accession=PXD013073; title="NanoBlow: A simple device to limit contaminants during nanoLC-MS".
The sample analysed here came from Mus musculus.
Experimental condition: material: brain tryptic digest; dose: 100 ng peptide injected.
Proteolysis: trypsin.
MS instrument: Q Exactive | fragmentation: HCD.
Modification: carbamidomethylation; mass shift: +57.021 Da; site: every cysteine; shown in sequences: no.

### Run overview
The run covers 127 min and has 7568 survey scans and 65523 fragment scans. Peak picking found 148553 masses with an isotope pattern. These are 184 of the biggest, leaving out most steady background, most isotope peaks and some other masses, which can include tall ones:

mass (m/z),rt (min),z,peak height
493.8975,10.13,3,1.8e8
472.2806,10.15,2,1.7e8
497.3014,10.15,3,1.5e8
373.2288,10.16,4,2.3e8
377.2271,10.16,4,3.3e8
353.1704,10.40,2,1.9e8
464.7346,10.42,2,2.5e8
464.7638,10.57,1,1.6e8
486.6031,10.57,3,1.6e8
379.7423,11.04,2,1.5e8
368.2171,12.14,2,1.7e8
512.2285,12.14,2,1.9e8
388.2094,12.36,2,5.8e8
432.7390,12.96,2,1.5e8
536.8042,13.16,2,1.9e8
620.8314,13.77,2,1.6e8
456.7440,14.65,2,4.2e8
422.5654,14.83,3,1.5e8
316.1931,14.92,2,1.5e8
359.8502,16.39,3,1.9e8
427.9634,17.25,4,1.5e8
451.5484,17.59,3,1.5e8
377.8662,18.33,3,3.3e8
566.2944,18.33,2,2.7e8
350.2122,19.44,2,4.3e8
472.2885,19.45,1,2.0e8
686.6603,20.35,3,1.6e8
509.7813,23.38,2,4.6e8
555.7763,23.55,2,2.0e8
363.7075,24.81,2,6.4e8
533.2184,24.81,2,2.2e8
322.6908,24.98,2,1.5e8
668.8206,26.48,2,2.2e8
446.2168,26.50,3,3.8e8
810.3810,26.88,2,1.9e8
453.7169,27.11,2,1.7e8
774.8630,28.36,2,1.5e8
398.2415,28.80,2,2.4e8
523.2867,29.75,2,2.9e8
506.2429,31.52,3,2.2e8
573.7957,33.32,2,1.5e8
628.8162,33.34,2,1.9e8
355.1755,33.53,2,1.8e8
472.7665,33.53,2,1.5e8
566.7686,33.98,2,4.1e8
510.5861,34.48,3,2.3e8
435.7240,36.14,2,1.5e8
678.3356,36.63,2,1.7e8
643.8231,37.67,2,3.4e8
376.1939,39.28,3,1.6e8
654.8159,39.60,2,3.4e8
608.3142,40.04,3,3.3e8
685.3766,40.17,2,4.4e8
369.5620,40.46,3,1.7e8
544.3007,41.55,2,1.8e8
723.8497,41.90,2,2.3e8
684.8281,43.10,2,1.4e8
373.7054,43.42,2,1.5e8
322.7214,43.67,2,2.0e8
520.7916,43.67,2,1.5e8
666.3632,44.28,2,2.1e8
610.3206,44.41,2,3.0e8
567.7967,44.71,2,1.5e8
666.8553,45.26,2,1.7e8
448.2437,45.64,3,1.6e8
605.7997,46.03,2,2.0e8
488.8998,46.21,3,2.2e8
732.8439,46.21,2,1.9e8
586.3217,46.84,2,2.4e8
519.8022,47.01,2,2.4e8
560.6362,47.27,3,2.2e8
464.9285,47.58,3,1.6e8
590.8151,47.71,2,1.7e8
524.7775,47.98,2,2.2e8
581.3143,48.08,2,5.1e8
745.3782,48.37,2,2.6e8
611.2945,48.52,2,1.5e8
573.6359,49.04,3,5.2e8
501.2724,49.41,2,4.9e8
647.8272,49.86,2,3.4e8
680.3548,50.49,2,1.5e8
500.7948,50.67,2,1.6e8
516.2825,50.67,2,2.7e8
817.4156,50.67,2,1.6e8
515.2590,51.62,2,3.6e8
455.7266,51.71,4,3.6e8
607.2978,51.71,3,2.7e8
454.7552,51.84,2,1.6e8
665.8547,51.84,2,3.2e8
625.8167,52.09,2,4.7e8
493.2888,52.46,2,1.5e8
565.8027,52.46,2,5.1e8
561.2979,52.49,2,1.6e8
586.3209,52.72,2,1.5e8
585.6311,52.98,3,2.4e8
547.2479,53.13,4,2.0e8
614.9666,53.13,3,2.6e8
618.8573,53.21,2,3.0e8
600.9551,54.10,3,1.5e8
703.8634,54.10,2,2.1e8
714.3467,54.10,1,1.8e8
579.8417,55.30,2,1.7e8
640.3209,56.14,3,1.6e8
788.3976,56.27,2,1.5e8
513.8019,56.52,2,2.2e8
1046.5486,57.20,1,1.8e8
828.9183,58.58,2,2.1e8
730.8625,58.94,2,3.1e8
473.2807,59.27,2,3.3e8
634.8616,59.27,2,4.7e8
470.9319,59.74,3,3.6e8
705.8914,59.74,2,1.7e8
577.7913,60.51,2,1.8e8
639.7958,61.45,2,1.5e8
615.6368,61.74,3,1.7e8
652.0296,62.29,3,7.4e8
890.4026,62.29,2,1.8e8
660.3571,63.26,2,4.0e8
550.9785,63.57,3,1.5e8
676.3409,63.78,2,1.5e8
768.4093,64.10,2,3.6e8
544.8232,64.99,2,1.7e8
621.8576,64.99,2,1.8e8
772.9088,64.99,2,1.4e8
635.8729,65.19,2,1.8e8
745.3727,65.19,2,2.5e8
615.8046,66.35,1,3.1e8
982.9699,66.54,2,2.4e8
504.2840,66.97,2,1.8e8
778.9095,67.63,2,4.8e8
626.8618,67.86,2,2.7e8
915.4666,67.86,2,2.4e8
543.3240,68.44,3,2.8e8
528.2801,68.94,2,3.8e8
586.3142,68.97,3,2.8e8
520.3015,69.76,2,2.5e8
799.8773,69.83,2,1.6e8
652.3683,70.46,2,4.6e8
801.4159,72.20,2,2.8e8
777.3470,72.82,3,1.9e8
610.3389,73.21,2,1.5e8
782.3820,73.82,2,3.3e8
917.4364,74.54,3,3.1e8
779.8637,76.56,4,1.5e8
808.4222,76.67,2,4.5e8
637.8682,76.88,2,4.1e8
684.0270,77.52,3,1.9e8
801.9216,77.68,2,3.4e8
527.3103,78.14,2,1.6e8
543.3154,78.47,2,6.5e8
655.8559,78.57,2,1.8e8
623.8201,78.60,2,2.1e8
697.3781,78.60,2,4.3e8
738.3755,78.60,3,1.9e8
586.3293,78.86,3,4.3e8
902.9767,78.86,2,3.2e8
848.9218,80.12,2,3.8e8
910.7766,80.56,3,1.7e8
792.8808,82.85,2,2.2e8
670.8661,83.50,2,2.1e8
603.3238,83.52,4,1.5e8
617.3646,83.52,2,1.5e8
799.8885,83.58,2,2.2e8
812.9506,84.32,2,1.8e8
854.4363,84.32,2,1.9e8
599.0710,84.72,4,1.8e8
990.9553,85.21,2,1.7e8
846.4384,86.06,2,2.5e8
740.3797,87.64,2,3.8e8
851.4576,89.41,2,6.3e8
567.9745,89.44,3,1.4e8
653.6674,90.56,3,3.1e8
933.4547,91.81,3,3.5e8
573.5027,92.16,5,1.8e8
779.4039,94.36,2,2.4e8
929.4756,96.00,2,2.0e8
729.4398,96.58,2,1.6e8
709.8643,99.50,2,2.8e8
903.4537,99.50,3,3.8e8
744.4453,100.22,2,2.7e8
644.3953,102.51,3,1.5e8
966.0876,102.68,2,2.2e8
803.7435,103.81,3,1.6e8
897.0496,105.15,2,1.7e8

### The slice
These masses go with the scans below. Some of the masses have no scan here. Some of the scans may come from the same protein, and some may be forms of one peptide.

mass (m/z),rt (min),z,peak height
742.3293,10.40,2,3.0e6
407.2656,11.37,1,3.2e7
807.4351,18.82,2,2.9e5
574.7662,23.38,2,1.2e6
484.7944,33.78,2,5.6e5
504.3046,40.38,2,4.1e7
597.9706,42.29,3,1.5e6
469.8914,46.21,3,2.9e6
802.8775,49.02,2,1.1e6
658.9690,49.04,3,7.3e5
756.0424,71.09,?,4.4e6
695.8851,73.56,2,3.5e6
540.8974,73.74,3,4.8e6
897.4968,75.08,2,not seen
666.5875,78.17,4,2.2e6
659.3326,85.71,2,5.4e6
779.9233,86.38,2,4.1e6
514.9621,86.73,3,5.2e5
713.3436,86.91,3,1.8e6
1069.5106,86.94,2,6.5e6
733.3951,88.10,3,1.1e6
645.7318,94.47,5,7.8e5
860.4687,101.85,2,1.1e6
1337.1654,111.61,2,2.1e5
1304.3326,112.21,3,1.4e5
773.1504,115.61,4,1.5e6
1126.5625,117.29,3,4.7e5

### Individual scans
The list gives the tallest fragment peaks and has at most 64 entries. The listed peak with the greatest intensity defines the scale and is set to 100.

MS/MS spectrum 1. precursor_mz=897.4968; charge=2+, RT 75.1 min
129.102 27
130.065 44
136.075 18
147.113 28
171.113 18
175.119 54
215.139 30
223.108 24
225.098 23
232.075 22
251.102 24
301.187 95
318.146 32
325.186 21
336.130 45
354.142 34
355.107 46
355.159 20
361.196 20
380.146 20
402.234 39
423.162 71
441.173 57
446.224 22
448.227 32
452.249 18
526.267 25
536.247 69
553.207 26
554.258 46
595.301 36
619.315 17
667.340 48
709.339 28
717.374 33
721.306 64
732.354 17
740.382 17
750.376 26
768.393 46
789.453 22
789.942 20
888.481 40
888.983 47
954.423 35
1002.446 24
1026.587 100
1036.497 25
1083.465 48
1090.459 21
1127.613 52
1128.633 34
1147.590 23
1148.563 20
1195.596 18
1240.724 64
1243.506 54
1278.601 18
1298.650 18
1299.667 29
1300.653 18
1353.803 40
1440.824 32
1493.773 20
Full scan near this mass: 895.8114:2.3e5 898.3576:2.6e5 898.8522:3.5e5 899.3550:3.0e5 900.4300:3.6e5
Interpretation: ESHSILTPLVSLDTPGK
Match confidence: secure, 99%
Competing matches: none found
Protein: Glyoxalase domain-containing protein 4 (Glod4, Q9CPV4)
Peak labels: y(1)-H2O = 129.102 | y(1) = 147.113 | LT internal = 215.139 | SH internal = 225.098 | y(3) = 301.187 | b(3)-H2O = 336.130 | b(3) = 354.142 | y(4) = 402.234 | b(4)-H2O = 423.162 | b(4) = 441.173 | b(5)-H2O = 536.247 | b(5) = 554.258 | b(6) = 667.340 | y(7) = 717.374 | b(7)-H2O = 750.376 | b(7) = 768.393 | y(15)++ = 789.453 | precursor-H2O++ = 888.481 | precursor-NH3++ = 888.983 | y(10) = 1026.587 | y(11) = 1127.613 | y(12) = 1240.724 | y(13) = 1353.803 | y(14) = 1440.824 | b(14) = 1493.773

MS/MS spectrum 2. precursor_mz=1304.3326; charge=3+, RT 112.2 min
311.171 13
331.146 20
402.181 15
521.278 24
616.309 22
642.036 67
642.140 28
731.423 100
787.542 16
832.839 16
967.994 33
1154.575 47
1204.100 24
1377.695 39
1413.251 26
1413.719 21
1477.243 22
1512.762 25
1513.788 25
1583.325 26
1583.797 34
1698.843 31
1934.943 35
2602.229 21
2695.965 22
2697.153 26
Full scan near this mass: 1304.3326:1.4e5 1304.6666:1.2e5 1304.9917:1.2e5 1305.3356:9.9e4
Interpretation: ALCGLTEAAAQAAYLVGISDPN[Deamidated]SQAGHQGLVDPIQFAR
Match confidence: outside chance, 10%
Competing matches: ALCGLTEAAAQAAYLVGISDPNSQAGHQ[Deamidated]GLVDPIQFAR (outside chance, 5%); ALCGLTEAAAQAAYLVGISDPNSQ[Deamidated]AGHQGLVDPIQFAR (outside chance, 5%)
Protein: Talin-2 (Tln2, Q71LX4), if the peptide is right
Peak labels, assuming the first: b(4) = 402.181 | y(4) = 521.278 | b(6) = 616.309 | y(6) = 731.423 | y(22)++ = 1154.575 | y(23)++ = 1204.100 | y(26)++ = 1377.695 | y(28)++ = 1477.243 | y(29)++ = 1512.762 | y(31)++ = 1583.797 | y(33)++ = 1698.843

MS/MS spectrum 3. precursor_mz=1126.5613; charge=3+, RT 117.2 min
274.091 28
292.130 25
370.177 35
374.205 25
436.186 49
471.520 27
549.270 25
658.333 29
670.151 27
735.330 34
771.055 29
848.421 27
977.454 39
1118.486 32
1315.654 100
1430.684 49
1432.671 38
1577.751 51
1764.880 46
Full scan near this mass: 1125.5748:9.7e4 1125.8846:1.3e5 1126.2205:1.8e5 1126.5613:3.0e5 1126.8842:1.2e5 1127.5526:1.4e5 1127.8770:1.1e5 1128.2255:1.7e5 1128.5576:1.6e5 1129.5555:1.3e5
Interpretation: GYVPLYVNATAGTTVYGAFDPIQEIADICEK with an M+2 precursor
Match confidence: favoured, 80%
Competing matches: GYVPLYVN[Deamidated]ATAGTTVYGAFDPIQEIADICEK with an M+1 precursor (outside chance, 10%)
Protein: Glutamate decarboxylase 1 (Gad1, P48318)
Peak labels, assuming the first: YGA internal = 292.130 | PLY internal = 374.205 | y(3) = 436.186 | y(4) = 549.270 | y(11)++ = 658.333 | y(6) = 735.330 | y(7) = 848.421 | y(8) = 977.454 | y(11) = 1315.654 | y(12) = 1430.684 | y(13) = 1577.751

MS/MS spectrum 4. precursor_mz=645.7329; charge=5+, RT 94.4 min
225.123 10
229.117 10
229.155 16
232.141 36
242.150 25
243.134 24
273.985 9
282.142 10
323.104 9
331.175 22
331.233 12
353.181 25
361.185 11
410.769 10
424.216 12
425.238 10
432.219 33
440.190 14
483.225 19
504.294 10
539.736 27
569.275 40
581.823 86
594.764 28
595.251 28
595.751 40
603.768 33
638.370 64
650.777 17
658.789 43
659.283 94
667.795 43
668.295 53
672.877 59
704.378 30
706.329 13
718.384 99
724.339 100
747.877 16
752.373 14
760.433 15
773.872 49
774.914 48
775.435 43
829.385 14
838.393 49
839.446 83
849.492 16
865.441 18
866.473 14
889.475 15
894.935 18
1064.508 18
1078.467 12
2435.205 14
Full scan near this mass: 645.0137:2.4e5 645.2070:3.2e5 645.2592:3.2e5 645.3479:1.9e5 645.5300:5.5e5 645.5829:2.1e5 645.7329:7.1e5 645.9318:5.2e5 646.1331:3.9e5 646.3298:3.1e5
Interpretation: KLEEVLHLAELCIEVLQQNEEHHAEGR with an M+1 precursor
Match confidence: secure, 99%
Competing matches: none found
Protein: Calcium-dependent secretion activator 2 (Cadps2, Q8BYR5)
Peak labels: LE-H2O internal = 225.123 | EV internal = 229.117 | y(2) = 232.141 | LQ internal = 242.150 | LE internal = 243.134 | y(3) = 361.185 | b(7)++ = 425.238 | y(4) = 432.219 | y(12)+++ = 483.225 | y(9)++ = 539.736 | y(5) = 569.275 | b(10)++ = 581.823 | y(10)-H2O++ = 594.764 | y(10)-NH3++ = 595.251 | y(10)-NH3++ isotope = 595.751 | y(10)++ = 603.768 | b(11)++ = 638.370 | y(11)-H2O++ = 658.789 | y(11)-NH3++ = 659.283 | y(11)++ = 667.795 | y(11)++ isotope = 668.295 | y(6) = 706.329 | b(12)++ = 718.384 | y(12)++ = 724.339 | y(13)++ = 773.872 | b(13)++ = 774.914 | y(14)-H2O++ = 829.385 | y(14)++ = 838.393 | b(14)++ = 839.446 | b(7) = 849.492 | y(15)++ = 894.935 | y(9) = 1078.467

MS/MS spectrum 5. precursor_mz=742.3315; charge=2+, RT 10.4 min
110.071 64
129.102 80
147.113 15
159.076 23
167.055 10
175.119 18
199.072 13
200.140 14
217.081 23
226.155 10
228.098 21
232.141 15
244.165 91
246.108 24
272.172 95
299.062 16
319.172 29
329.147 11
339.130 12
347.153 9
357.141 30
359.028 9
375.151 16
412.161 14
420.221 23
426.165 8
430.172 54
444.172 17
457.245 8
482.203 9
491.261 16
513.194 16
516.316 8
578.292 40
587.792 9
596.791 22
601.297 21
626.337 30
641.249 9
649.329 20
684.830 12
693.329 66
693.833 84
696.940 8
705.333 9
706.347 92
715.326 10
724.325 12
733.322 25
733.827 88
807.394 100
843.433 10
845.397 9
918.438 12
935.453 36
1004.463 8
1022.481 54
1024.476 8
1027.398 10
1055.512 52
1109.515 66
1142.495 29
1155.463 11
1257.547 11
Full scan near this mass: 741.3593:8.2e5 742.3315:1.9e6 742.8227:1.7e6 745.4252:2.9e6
Interpretation: TGSESSQTGASATSGR
Match confidence: secure, 99%
Competing matches: none found
Protein: Eukaryotic translation initiation factor 4B (Eif4b, Q8BGD9)
Peak labels: b(2) = 159.076 | y(1) = 175.119 | SE-H2O internal = 199.072 | SE internal = 217.081 | b(3)-H2O = 228.098 | y(2) = 232.141 | b(3) = 246.108 | y(3) = 319.172 | a(4) = 347.153 | b(4)-H2O = 357.141 | b(4) = 375.151 | y(4) = 420.221 | b(5)-H2O = 444.172 | y(5) = 491.261 | y(6) = 578.292 | y(7) = 649.329 | y(8) = 706.347 | precursor-H2O++ = 733.322 | precursor-NH3++ = 733.827 | y(9) = 807.394 | y(10) = 935.453 | y(11)-H2O = 1004.463 | y(11) = 1022.481 | y(12) = 1109.515
Probably mixed in: EYHPDKNPNAGDK/2 at m/z 742.84, with y(1) = 147.113 | b(3) = 430.172 | y(6) = 601.297 | y(8) = 843.433 | y(10) = 1055.512

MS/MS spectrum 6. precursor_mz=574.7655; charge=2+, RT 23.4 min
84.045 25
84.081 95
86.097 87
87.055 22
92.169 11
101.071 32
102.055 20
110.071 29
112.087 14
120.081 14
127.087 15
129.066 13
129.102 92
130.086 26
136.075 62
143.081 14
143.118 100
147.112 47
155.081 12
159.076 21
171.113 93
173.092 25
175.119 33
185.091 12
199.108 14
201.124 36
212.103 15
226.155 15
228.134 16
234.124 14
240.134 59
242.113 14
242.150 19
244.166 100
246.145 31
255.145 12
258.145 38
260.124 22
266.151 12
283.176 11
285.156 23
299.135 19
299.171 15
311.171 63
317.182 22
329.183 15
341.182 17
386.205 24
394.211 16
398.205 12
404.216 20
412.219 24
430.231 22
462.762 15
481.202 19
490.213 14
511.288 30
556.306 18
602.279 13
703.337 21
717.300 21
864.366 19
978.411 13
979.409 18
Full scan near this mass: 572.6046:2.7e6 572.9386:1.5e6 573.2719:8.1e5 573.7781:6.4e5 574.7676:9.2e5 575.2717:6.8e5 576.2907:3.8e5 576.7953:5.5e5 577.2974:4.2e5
Interpretation: VANFDENDPK
Match confidence: secure, 99%
Competing matches: none found
Protein: Rab GDP dissociation inhibitor alpha (Gdi1, P50396)
Peak labels: Imm-E-H2O = 84.045 | Imm-K-NH3 = 84.081 | Imm-N = 87.055 | Imm-E = 102.055 | Imm-F = 120.081 | y(1)-H2O = 129.102 | y(1)-NH3 = 130.086 | a(2) = 143.118 | y(1) = 147.112 | b(2) = 171.113 | y(2)-H2O = 226.155 | y(2) = 244.166 | b(3) = 285.156 | y(3)-H2O = 341.182 | y(8)-NH3++ = 481.202 | y(5) = 602.279 | y(6) = 717.300 | y(7) = 864.366 | y(8) = 978.411

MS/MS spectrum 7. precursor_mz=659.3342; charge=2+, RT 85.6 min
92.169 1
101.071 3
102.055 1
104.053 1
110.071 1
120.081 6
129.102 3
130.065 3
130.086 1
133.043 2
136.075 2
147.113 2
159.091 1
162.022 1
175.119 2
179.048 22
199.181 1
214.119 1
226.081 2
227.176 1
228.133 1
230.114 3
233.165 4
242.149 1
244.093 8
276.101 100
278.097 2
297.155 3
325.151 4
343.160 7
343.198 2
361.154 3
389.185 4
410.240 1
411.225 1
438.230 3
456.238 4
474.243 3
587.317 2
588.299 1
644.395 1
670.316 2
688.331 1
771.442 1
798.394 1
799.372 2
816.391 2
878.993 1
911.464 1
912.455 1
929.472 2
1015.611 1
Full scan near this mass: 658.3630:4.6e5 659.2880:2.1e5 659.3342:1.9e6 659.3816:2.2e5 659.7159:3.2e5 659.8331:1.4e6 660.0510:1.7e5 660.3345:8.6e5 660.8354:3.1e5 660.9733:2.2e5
Interpretation: ENVIMTQILPC
Match confidence: secure, 99%
Competing matches: none found
Protein: Serine/threonine-protein phosphatase 2A 65 kDa regulatory subunit A alpha isoform (Ppp2r1a, Q76MZ3)
Peak labels: Imm-Q = 101.071 | a(1) = 102.055 | Imm-M = 104.053 | Imm-C(cam) = 133.043 | y(1) = 179.048 | IL-CO internal = 199.181 | NV internal = 214.119 | b(2)-H2O = 226.081 | IL internal = 227.176 | TQ internal = 230.114 | QI internal = 242.149 | b(2) = 244.093 | y(2) = 276.101 | b(3)-H2O = 325.151 | b(3) = 343.160 | TQI internal = 343.198 | MTQ internal = 361.154 | y(3) = 389.185 | b(4)-H2O = 438.230 | b(6)-H2O = 670.316 | b(6) = 688.331 | b(7) = 816.391 | b(8)-H2O = 911.464 | b(8)-NH3 = 912.455 | b(8) = 929.472

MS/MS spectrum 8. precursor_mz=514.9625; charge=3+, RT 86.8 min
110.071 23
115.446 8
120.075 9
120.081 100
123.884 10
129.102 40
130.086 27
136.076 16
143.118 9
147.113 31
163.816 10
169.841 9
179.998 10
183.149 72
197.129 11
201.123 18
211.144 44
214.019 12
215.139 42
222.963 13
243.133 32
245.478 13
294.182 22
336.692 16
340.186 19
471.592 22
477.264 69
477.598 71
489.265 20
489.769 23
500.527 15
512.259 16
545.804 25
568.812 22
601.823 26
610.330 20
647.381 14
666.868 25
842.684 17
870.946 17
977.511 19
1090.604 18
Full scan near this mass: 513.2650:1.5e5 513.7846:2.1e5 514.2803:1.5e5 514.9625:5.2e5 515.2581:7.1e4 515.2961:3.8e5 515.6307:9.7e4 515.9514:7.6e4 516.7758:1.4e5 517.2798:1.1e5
Interpretation: LPLELGTFHQLFK
Match confidence: secure, 99%
Competing matches: none found
Protein: Sacsin (Sacs, Q9JLC8)
Peak labels: Imm-H = 110.071 | Imm-F = 120.081 | y(1)-H2O = 129.102 | y(1)-NH3 = 130.086 | y(1) = 147.113 | a(2) = 183.149 | b(2) = 211.144 | LE-CO internal = 215.139 | LE internal = 243.133 | y(2) = 294.182 | y(5)++ = 336.692 | PLE internal = 340.186 | y(12)+++ = 477.264 | y(12)+++ isotope = 477.598 | y(8)++ = 489.265 | y(8)++ isotope = 489.769 | y(9)++ = 545.804 | b(10)++ = 568.812 | y(10)-NH3++ = 601.823 | y(10)++ = 610.330 | y(11)++ = 666.868 | y(8) = 977.511 | y(9) = 1090.604

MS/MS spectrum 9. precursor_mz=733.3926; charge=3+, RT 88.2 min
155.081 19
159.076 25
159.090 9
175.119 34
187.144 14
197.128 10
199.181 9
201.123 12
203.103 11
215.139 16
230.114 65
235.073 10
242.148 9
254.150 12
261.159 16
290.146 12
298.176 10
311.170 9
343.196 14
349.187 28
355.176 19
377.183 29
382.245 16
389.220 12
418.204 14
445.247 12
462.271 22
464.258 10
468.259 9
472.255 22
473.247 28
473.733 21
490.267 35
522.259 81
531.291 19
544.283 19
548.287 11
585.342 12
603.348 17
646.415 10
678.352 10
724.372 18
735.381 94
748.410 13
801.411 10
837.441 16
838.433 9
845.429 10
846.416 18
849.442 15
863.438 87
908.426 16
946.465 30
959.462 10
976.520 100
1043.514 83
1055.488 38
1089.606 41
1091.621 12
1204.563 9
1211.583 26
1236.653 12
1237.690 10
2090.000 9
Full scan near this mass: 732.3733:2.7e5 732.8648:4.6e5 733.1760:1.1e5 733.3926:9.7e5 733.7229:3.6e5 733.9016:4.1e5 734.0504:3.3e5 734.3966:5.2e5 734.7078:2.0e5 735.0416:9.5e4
Interpretation: TLSLSGNQLGALPPQLCCLR
Match confidence: probable, 90%
Competing matches: none found
Protein: Leucine-rich repeat-containing protein 57 (Lrrc57, Q9D1G5)
Peak labels: y(1) = 175.119 | a(2) = 187.144 | b(2)-H2O = 197.128 | b(2) = 215.139 | LGA internal = 242.148 | y(7)++ = 473.733 | y(8)++ = 522.259 | b(8) = 801.411 | y(7) = 946.465 | y(8) = 1043.514

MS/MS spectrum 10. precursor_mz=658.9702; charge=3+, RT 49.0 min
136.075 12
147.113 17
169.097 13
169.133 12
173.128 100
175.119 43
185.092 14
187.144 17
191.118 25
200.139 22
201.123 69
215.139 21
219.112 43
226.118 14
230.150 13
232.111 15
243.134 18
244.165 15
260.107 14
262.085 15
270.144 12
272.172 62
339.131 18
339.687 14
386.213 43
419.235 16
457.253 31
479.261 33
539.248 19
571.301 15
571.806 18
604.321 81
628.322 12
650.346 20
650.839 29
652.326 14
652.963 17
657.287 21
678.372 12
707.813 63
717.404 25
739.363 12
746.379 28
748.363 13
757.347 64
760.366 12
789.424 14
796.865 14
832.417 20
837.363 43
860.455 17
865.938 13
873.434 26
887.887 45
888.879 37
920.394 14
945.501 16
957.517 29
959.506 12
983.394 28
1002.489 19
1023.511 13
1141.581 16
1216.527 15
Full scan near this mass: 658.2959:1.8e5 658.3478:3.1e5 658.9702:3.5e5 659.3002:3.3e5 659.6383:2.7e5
Interpretation: SLTCVTSSCWDRPYSR
Match confidence: probable, 90%
Competing matches: none found
Protein: Glycine dehydrogenase (decarboxylating), mitochondrial (Gldc, Q91W43)
Peak labels: Imm-Y = 136.075 | a(2) = 173.128 | y(1) = 175.119 | b(2) = 201.123 | y(5)++ = 339.687 | precursor-H2O+++ = 652.963 | y(10)++ = 657.287 | y(5) = 678.372 | y(11)++ = 707.813 | y(12)++ = 757.347 | y(13)++ = 837.363 | y(14)++ = 887.887

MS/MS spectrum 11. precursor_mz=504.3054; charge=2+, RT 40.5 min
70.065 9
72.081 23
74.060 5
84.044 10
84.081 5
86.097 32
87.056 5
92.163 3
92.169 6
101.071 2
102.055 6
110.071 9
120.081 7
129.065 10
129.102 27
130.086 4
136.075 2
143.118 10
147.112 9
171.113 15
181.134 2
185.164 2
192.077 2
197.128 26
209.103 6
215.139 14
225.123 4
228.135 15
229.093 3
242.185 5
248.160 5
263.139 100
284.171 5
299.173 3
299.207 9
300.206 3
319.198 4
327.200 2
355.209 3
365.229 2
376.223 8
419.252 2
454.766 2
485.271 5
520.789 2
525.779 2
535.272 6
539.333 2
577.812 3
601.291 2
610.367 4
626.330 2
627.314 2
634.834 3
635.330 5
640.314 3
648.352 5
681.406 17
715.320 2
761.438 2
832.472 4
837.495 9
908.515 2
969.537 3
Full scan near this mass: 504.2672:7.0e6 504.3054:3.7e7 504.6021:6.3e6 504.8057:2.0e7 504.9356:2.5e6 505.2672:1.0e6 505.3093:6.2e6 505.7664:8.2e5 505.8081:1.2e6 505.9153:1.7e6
Interpretation: VAGVAAALAHK
Match confidence: secure, 99%
Competing matches: none found
Protein: a variant or close relative of Hemoglobin subunit beta-1 (Hbb-b1, P02088)
Peak labels: Imm-V = 72.081 | Imm-K-NH3 = 84.081 | Imm-L/I = 86.097 | Imm-H = 110.071 | y(1)-H2O = 129.102 | y(1)-NH3 = 130.086 | a(2) = 143.118 | y(1) = 147.112 | b(2) = 171.113 | b(3) = 228.135 | y(2) = 284.171 | AGVA internal = 299.173 | a(4) = 299.207 | b(4) = 327.200 | y(3) = 355.209 | y(9)++ = 419.252 | y(10)++ = 454.766 | y(5) = 539.333 | y(6) = 610.367 | y(7) = 681.406 | y(9) = 837.495 | y(10) = 908.515

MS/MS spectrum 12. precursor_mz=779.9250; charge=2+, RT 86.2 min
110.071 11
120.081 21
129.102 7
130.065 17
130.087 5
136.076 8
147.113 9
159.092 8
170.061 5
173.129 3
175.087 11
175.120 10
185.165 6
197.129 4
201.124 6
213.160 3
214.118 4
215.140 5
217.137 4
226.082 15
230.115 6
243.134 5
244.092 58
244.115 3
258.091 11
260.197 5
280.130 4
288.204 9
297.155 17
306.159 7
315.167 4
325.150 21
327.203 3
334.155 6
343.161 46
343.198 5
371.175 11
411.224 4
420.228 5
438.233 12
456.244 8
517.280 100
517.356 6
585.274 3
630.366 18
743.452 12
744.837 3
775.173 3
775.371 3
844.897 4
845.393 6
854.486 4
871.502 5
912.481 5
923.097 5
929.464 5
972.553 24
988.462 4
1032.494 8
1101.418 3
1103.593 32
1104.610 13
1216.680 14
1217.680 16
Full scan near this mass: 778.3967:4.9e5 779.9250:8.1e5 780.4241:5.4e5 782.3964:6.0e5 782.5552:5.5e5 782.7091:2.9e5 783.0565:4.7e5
Against scan 7, the neutral mass is about 241.18 Da heavier. Recurring here: that scan's b(2), b(3) and b(8). Shifted by that mass: that scan's y(1) to 420.228 (y(3) here), y(2) to 517.280 (y(4) here), y(3) to 630.366 (y(5) here).
Interpretation: ENVIMTQILPCIK
Match confidence: secure, 99%
Competing matches: none found
Protein: Serine/threonine-protein phosphatase 2A 65 kDa regulatory subunit A alpha isoform (Ppp2r1a, Q76MZ3)
Peak labels: y(1)-H2O = 129.102 | y(1)-NH3 = 130.087 | y(1) = 147.113 | VI-CO internal = 185.165 | VI internal = 213.160 | NV internal = 214.118 | b(2)-H2O = 226.082 | TQ internal = 230.115 | b(2) = 244.092 | PC internal = 258.091 | y(2) = 260.197 | a(3) = 315.167 | b(3)-H2O = 325.150 | NVI internal = 327.203 | b(3) = 343.161 | TQI internal = 343.198 | LPC internal = 371.175 | y(3) = 420.228 | b(4)-H2O = 438.233 | b(4) = 456.244 | y(4) = 517.280 | y(5) = 630.366 | y(6) = 743.452 | y(7)-NH3 = 854.486 | y(7) = 871.502 | b(8) = 929.464 | y(8) = 972.553 | y(9) = 1103.593 | y(10) = 1216.680 | y(10) isotope = 1217.680

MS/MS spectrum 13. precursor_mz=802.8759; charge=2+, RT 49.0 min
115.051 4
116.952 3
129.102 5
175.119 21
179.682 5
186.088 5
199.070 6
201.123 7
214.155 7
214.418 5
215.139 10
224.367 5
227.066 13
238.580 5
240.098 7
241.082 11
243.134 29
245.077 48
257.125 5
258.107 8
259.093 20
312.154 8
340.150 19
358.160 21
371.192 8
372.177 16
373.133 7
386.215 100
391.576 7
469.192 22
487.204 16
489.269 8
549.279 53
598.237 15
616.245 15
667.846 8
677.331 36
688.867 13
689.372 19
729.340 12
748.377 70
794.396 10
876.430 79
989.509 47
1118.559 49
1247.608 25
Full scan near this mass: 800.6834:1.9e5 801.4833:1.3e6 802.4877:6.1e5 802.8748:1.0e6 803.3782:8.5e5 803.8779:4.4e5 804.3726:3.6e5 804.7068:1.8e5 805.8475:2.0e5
Interpretation: EDLEELQAQYPNR
Match confidence: probable, 90%
Competing matches: none found
Protein: NADH-cytochrome b5 reductase 1 (Cyb5r1, Q9DB73)
Peak labels: y(1) = 175.119 | LE-CO internal = 215.139 | b(2)-H2O = 227.066 | EE-H2O internal = 241.082 | LE internal = 243.134 | b(2) = 245.077 | EE internal = 259.093 | b(3)-H2O = 340.150 | b(3) = 358.160 | ELQ internal = 371.192 | LEE internal = 372.177 | y(3) = 386.215 | b(4)-H2O = 469.192 | b(4) = 487.204 | y(4) = 549.279 | b(5)-H2O = 598.237 | b(5) = 616.245 | y(5) = 677.331 | y(6) = 748.377 | y(7) = 876.430 | y(8) = 989.509 | y(9) = 1118.559 | y(10) = 1247.608

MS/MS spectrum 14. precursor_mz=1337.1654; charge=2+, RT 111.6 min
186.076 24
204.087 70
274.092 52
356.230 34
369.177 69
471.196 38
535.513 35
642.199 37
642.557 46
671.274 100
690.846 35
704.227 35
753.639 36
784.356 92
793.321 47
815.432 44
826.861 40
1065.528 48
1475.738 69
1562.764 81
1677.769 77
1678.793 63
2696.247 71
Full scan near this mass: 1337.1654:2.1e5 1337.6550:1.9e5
Interpretation: [Acetyl]-MEPAAEILVDSPDVVYSPETIEAR
Match confidence: probable, 90%
Competing matches: none found
Protein: Inositol-3-phosphate synthase 1 (Isyna1, Q9JHU9)
Peak labels: EPAA internal = 369.177 | b(4) = 471.196 | b(6) = 671.274 | b(7) = 784.356 | y(7) = 815.432 | y(9) = 1065.528 | y(13) = 1475.738 | y(14) = 1562.764 | y(15) = 1677.769

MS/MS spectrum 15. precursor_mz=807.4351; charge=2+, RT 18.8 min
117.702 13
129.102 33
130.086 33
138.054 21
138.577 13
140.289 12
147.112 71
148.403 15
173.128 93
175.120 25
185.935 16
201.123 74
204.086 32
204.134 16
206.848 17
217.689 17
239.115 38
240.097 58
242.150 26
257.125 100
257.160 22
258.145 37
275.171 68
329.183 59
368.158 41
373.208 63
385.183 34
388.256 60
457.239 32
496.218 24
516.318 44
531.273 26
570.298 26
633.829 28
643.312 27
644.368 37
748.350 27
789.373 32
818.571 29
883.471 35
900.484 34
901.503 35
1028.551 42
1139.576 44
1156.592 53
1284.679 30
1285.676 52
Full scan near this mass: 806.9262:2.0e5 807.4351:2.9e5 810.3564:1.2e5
Interpretation: LSGAQYQQHGRALGK
Match confidence: probable, 90%
Competing matches: none found
Protein: Appetite-regulating hormone (Ghrl, Q9EQX0)
Peak labels: y(1)-H2O = 129.102 | y(1)-NH3 = 130.086 | y(1) = 147.112 | a(2) = 173.128 | b(2) = 201.123 | y(2) = 204.134 | ALG internal = 242.150 | GAQ internal = 257.125 | b(3) = 258.145 | b(4) = 329.183 | y(4) = 388.256 | b(5) = 457.239 | b(7) = 748.350 | y(11) = 1285.676
Probably mixed in: SLQQQQQQQQLQK/2 at m/z 806.92, with y(2) = 275.171 | y(4) = 516.318 | y(5) = 644.368 | y(7) = 900.484 | y(8) = 1028.551

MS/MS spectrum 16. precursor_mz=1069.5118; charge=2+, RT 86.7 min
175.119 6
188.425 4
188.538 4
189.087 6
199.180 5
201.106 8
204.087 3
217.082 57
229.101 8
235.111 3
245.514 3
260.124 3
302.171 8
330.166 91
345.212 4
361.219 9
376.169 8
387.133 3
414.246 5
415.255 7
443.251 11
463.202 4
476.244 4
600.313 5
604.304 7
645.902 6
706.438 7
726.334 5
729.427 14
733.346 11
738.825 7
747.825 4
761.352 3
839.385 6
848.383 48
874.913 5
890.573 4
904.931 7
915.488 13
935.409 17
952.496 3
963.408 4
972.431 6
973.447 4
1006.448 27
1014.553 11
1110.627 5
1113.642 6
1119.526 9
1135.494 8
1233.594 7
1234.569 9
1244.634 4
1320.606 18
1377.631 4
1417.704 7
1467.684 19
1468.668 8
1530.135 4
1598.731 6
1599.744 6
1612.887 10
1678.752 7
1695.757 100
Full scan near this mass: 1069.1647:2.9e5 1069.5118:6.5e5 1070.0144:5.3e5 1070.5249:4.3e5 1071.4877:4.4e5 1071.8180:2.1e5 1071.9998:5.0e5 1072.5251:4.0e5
Interpretation: SEIIPMFSNLASDEQDSVR
Match confidence: secure, 99%
Competing matches: none found
Protein: Serine/threonine-protein phosphatase 2A 65 kDa regulatory subunit A alpha isoform (Ppp2r1a, Q76MZ3)
Peak labels: y(1) = 175.119 | a(2) = 189.087 | PM-CO internal = 201.106 | b(2) = 217.082 | PM internal = 229.101 | a(3) = 302.171 | b(3) = 330.166 | y(3) = 361.219 | PMF internal = 376.169 | a(4) = 415.255 | b(4) = 443.251 | PMFS internal = 463.202 | y(4) = 476.244 | y(5) = 604.304 | y(6) = 733.346 | y(15)-H2O++ = 839.385 | y(7) = 848.383 | y(16)++ = 904.931 | y(8) = 935.409 | y(9) = 1006.448 | y(10) = 1119.526 | y(11) = 1233.594 | y(12) = 1320.606 | y(13) = 1467.684 | y(14) = 1598.731 | y(14) isotope = 1599.744 | y(15)-NH3 = 1678.752 | y(15) = 1695.757

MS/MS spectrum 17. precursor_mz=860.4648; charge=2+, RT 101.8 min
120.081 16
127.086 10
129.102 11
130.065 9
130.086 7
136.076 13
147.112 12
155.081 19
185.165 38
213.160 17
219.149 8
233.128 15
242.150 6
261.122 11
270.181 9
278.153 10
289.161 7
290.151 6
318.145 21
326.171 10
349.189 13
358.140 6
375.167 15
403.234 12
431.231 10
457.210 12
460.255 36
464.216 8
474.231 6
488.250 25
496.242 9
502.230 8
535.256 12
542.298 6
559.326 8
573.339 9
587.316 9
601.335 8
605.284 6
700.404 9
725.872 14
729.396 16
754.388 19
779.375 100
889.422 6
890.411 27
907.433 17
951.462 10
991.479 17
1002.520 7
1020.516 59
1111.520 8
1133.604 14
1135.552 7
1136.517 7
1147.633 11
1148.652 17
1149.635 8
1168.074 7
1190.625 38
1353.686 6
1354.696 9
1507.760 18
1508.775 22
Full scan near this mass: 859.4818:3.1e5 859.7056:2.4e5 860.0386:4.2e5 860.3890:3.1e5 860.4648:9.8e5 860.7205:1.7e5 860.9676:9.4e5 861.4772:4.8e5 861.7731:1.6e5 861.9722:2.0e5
Interpretation: IVGPYGILQPFADAMK
Match confidence: secure, 99%
Competing matches: none found
Protein: NADH-ubiquinone oxidoreductase chain 1 (Mtnd1, P03888)
Peak labels: Imm-F = 120.081 | GP-CO internal = 127.086 | y(1)-H2O = 129.102 | y(1)-NH3 = 130.086 | Imm-Y = 136.076 | y(1) = 147.112 | GP internal = 155.081 | a(2) = 185.165 | b(2) = 213.160 | LQ internal = 242.150 | y(2)-NH3 = 261.122 | b(3) = 270.181 | y(2) = 278.153 | GPY internal = 318.145 | y(3) = 349.189 | GPYG internal = 375.167 | PYGI internal = 431.231 | y(4) = 464.216 | PFADA internal = 502.230 | y(5) = 535.256 | a(6) = 559.326 | b(6) = 587.316 | b(7) = 700.404 | y(13)++ = 725.872 | y(14)++ = 754.388 | y(7) = 779.375 | y(8)-H2O = 889.422 | y(8)-NH3 = 890.411 | y(8) = 907.433 | y(9) = 1020.516 | y(10) = 1133.604 | y(11) = 1190.625 | y(12) = 1353.686 | b(13)-NH3 = 1354.696 | y(14) = 1507.760 | y(14) isotope = 1508.775

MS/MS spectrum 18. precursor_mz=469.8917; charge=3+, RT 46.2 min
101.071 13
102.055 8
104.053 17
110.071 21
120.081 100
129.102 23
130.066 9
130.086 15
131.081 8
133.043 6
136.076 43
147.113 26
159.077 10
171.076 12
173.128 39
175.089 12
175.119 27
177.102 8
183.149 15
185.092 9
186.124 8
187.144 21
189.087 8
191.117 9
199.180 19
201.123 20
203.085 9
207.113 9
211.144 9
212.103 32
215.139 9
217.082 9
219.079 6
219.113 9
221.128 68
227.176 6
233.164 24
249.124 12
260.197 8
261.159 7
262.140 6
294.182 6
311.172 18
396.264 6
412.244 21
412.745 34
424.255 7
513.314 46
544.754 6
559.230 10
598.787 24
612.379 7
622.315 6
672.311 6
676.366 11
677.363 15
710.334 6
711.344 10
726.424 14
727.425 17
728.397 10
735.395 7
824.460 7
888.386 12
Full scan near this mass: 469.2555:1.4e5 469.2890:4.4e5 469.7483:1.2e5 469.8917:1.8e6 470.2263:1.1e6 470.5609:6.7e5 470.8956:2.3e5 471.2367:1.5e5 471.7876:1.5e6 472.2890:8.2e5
Interpretation: TFASLSELHCDK
Match confidence: probable, 95%
Competing matches: none found
Protein: Hemoglobin subunit beta-1 (Hbb-b1, P02088) (or a close relative)
Peak labels: Imm-E = 102.055 | Imm-H = 110.071 | Imm-F = 120.081 | y(1)-H2O = 129.102 | y(1)-NH3 = 130.086 | Imm-C(cam) = 133.043 | y(1) = 147.113 | a(2) = 221.128 | b(2) = 249.124 | y(2) = 262.140 | y(9)++ = 544.754 | y(4) = 559.230 | y(5) = 672.311 | y(7) = 888.386

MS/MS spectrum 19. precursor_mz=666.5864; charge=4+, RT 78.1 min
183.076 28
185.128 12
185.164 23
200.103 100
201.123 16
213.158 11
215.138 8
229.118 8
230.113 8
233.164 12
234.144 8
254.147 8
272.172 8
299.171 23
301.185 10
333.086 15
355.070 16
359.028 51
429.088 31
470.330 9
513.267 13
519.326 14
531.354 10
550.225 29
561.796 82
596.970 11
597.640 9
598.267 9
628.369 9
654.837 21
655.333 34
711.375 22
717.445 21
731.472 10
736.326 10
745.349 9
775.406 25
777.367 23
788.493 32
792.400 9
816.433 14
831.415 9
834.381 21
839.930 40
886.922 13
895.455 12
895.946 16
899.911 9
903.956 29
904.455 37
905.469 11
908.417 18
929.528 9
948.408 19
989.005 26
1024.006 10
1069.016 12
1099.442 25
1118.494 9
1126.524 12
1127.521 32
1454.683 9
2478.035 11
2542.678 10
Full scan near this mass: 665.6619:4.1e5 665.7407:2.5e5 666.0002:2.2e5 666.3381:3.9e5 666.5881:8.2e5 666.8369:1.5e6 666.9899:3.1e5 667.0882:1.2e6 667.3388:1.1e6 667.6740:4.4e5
Interpretation: AQVLDCGLQEQLWPHMESLRPR
Match confidence: secure, 99%
Competing matches: none found
Protein: Inositol-3-phosphate synthase 1 (Isyna1, Q9JHU9)
Peak labels: b(2)-NH3 = 183.076 | b(2) = 200.103 | y(2) = 272.172 | b(3) = 299.171 | DCG internal = 333.086 | y(8)++ = 513.267 | y(9)++ = 561.796 | y(10)++ = 654.837 | y(10)++ isotope = 655.333 | y(11)++ = 711.375 | y(12)++ = 775.406 | y(13)-NH3++ = 831.415 | y(13)++ = 839.930 | y(14)++ = 903.956 | y(14)++ isotope = 904.455 | y(16)++ = 989.005 | y(17)++ = 1069.016 | y(18)++ = 1126.524

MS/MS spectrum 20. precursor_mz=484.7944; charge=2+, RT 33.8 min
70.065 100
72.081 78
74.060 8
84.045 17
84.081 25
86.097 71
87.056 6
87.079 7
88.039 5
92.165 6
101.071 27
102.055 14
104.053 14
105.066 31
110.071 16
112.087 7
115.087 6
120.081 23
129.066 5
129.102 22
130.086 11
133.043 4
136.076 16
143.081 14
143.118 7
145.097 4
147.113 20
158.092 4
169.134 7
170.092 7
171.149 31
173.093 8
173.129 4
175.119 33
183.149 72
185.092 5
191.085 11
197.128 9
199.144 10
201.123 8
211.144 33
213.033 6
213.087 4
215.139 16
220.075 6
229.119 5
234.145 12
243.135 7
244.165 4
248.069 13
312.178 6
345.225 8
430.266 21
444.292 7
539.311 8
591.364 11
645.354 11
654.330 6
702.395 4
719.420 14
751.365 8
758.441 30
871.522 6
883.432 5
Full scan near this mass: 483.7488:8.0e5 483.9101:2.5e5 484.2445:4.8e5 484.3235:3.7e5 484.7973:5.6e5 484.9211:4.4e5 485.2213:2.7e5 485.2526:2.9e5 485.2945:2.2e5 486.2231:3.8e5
Interpretation: PILSQPVSK
Match confidence: secure, 99%
Competing matches: none found
Protein: Caskin-1 (Caskin1, Q6P9K8)
Peak labels: Imm-P = 70.065 | Imm-V = 72.081 | Imm-Q-NH3 = 84.045 | Imm-K-NH3 = 84.081 | Imm-L/I = 86.097 | Imm-Q = 101.071 | y(1)-H2O = 129.102 | y(1)-NH3 = 130.086 | y(1) = 147.113 | PV-CO internal = 169.134 | LS-CO internal = 173.129 | a(2) = 183.149 | PV internal = 197.128 | LS internal = 201.123 | b(2) = 211.144 | y(2) = 234.145 | y(4) = 430.266 | y(6) = 645.354 | y(7) = 758.441 | y(8) = 871.522

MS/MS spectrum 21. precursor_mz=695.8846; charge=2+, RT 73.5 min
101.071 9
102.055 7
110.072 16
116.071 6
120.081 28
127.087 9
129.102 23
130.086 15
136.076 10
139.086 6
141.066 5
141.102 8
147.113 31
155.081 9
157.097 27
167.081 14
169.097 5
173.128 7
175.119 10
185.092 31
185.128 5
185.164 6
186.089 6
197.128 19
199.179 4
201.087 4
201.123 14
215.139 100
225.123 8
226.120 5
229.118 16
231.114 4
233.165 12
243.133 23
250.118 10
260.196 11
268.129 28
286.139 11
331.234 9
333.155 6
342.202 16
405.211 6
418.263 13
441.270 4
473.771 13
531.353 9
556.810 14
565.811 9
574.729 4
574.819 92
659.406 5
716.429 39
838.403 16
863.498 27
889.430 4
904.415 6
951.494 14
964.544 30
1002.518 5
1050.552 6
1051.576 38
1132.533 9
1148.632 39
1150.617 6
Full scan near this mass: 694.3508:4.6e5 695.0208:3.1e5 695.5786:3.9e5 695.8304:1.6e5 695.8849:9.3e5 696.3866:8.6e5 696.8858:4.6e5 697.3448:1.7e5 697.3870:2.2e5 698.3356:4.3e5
Interpretation: ELPSTFGQLSALK
Match confidence: secure, 99%
Competing matches: none found
Protein: Leucine-rich repeat-containing protein 57 (Lrrc57, Q9D1G5)
Peak labels: Imm-Q = 101.071 | a(1) = 102.055 | Imm-F = 120.081 | y(1)-H2O = 129.102 | y(1)-NH3 = 130.086 | y(1) = 147.113 | PS-CO internal = 157.097 | PS-H2O internal = 167.081 | LS-CO internal = 173.128 | PS internal = 185.092 | AL internal = 185.128 | GQ internal = 186.089 | LS internal = 201.123 | a(2) = 215.139 | b(2)-H2O = 225.123 | b(2) = 243.133 | y(2) = 260.196 | PST-H2O internal = 268.129 | PST internal = 286.139 | y(3) = 331.234 | FGQ internal = 333.155 | y(4) = 418.263 | y(9)-H2O++ = 473.771 | y(5) = 531.353 | y(11)-H2O++ = 565.811 | y(11)++ = 574.819 | y(6) = 659.406 | y(7) = 716.429 | y(8) = 863.498 | y(9) = 964.544 | y(10) = 1051.576 | y(11) = 1148.632

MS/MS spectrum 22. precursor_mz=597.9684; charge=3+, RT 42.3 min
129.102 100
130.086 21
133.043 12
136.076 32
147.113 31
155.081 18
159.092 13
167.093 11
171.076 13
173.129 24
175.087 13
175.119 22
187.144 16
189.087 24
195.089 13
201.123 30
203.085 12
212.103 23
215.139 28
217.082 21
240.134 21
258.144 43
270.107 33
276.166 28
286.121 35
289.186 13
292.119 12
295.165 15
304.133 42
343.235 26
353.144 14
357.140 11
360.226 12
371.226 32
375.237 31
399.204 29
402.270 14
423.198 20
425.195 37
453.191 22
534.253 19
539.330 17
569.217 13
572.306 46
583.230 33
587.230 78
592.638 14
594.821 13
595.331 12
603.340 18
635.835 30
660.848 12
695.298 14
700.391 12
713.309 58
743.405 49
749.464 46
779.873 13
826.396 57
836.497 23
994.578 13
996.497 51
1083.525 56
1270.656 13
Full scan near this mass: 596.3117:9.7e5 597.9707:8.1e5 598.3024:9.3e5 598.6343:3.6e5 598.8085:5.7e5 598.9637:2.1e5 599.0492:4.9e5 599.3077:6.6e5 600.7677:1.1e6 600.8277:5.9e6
Interpretation: PGDTTDPNGTSPLHLAAK
Match confidence: secure, 99%
Competing matches: none found
Protein: Caskin-1 (Caskin1, Q6P9K8)
Peak labels: y(1)-H2O = 129.102 | y(1)-NH3 = 130.086 | y(1) = 147.113 | b(2) = 155.081 | y(2)-NH3 = 201.123 | b(3) = 270.107 | y(3) = 289.186 | b(4)-H2O = 353.144 | y(7)++ = 375.237 | y(4) = 402.270 | y(5) = 539.330 | b(6)-H2O = 569.217 | b(6) = 587.230 | y(12)-NH3++ = 594.821 | y(12)++ = 603.340 | y(13)++ = 660.848 | y(7) = 749.464 | y(8) = 836.497 | y(10) = 994.578

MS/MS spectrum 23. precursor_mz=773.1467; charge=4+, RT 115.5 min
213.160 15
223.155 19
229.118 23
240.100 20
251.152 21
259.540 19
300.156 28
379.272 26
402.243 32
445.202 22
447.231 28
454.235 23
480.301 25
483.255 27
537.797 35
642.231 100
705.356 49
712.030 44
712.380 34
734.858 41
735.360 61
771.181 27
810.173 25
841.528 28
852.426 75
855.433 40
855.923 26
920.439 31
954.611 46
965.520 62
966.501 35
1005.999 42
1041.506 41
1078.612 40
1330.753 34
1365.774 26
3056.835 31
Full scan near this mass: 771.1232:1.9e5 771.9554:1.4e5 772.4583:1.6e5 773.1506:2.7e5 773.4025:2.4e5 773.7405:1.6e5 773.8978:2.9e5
Interpretation: HIPDEIFLLTAEQIAQEVSEQHLSQGR with an M+1 precursor
Match confidence: favoured, 75%
Competing matches: HIPDEIFLLTAEQ[Deamidated]IAQEVSEQHLSQGR (outside chance, 10%)
Protein: NADP-dependent malic enzyme, mitochondrial (Me3, Q8BMF3)
Peak labels, assuming the first: a(2) = 223.155 | b(2) = 251.152 | y(4) = 447.231 | b(8)++ = 483.255 | b(6) = 705.356 | y(13)++ = 734.858 | y(13)++ isotope = 735.360 | b(7) = 852.426 | y(15)++ = 855.433 | b(8) = 965.520 | b(17)-NH3++ = 966.501 | y(18)++ = 1005.999 | y(9) = 1041.506 | b(9) = 1078.612

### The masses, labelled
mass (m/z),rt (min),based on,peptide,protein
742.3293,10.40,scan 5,TGSESSQTGASATSGR,Eif4b
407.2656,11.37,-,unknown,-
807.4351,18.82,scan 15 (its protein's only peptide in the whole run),LSGAQYQQHGRALGK,Ghrl (rests on one peptide)
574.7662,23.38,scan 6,VANFDENDPK,Gdi1
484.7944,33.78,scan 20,PILSQPVSK,Caskin1
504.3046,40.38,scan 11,VAGVAAALAHK,a variant or close relative of Hbb-b1
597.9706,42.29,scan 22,PGDTTDPNGTSPLHLAAK,Caskin1
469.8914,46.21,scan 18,TFASLSELHCDK,Hbb-b1 (or a close relative)
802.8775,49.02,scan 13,EDLEELQAQYPNR,Cyb5r1
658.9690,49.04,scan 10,SLTCVTSSCWDRPYSR,Gldc
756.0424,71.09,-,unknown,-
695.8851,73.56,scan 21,ELPSTFGQLSALK,Lrrc57
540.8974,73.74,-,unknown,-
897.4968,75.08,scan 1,ESHSILTPLVSLDTPGK,Glod4
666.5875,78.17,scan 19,AQVLDCGLQEQLWPHMESLRPR,Isyna1
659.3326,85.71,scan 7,ENVIMTQILPC,Ppp2r1a
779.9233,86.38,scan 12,ENVIMTQILPCIK,Ppp2r1a
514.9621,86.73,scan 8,LPLELGTFHQLFK,Sacs
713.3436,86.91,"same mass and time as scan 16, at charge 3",SEIIPMFSNLASDEQDSVR,Ppp2r1a
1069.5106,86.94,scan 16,SEIIPMFSNLASDEQDSVR,Ppp2r1a
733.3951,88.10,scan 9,TLSLSGNQLGALPPQLCCLR,Lrrc57
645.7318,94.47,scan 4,KLEEVLHLAELCIEVLQQNEEHHAEGR with an M+1 precursor,Cadps2
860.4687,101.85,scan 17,IVGPYGILQPFADAMK,Mtnd1
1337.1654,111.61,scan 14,[Acetyl]-MEPAAEILVDSPDVVYSPETIEAR,Isyna1
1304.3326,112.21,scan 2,ALCGLTEAAAQAAYLVGISDPN[Deamidated]SQAGHQGLVDPIQFAR (only a guess),"Tln2, if the peptide is right"
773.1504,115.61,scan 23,HIPDEIFLLTAEQIAQEVSEQHLSQGR with an M+1 precursor (modification uncertain),Me3
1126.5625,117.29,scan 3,GYVPLYVNATAGTTVYGAFDPIQEIADICEK with an M+2 precursor (uncertain),Gad1

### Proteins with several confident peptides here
- Scans 7, 12 and 16: 3 peptides of Serine/threonine-protein phosphatase 2A 65 kDa regulatory subunit A alpha isoform (Ppp2r1a, Q76MZ3). These scans cover residues 203-221 and 319-331 of its 589 residues.
- Scans 9 and 21: 2 peptides of Leucine-rich repeat-containing protein 57 (Lrrc57, Q9D1G5). These scans cover residues 99-131 of its 239 residues.
- Scans 11 and 18: 2 peptides of Hemoglobin subunit beta-1 (Hbb-b1, P02088) or of its close relatives.
- Scans 14 and 19: 2 peptides of Inositol-3-phosphate synthase 1 (Isyna1, Q9JHU9). These scans cover residues 1-24 and 154-175 of its 557 residues.
- Scans 20 and 22: 2 peptides of Caskin-1 (Caskin1, Q6P9K8). These scans cover residues 181-198 and 1232-1240 of its 1431 residues.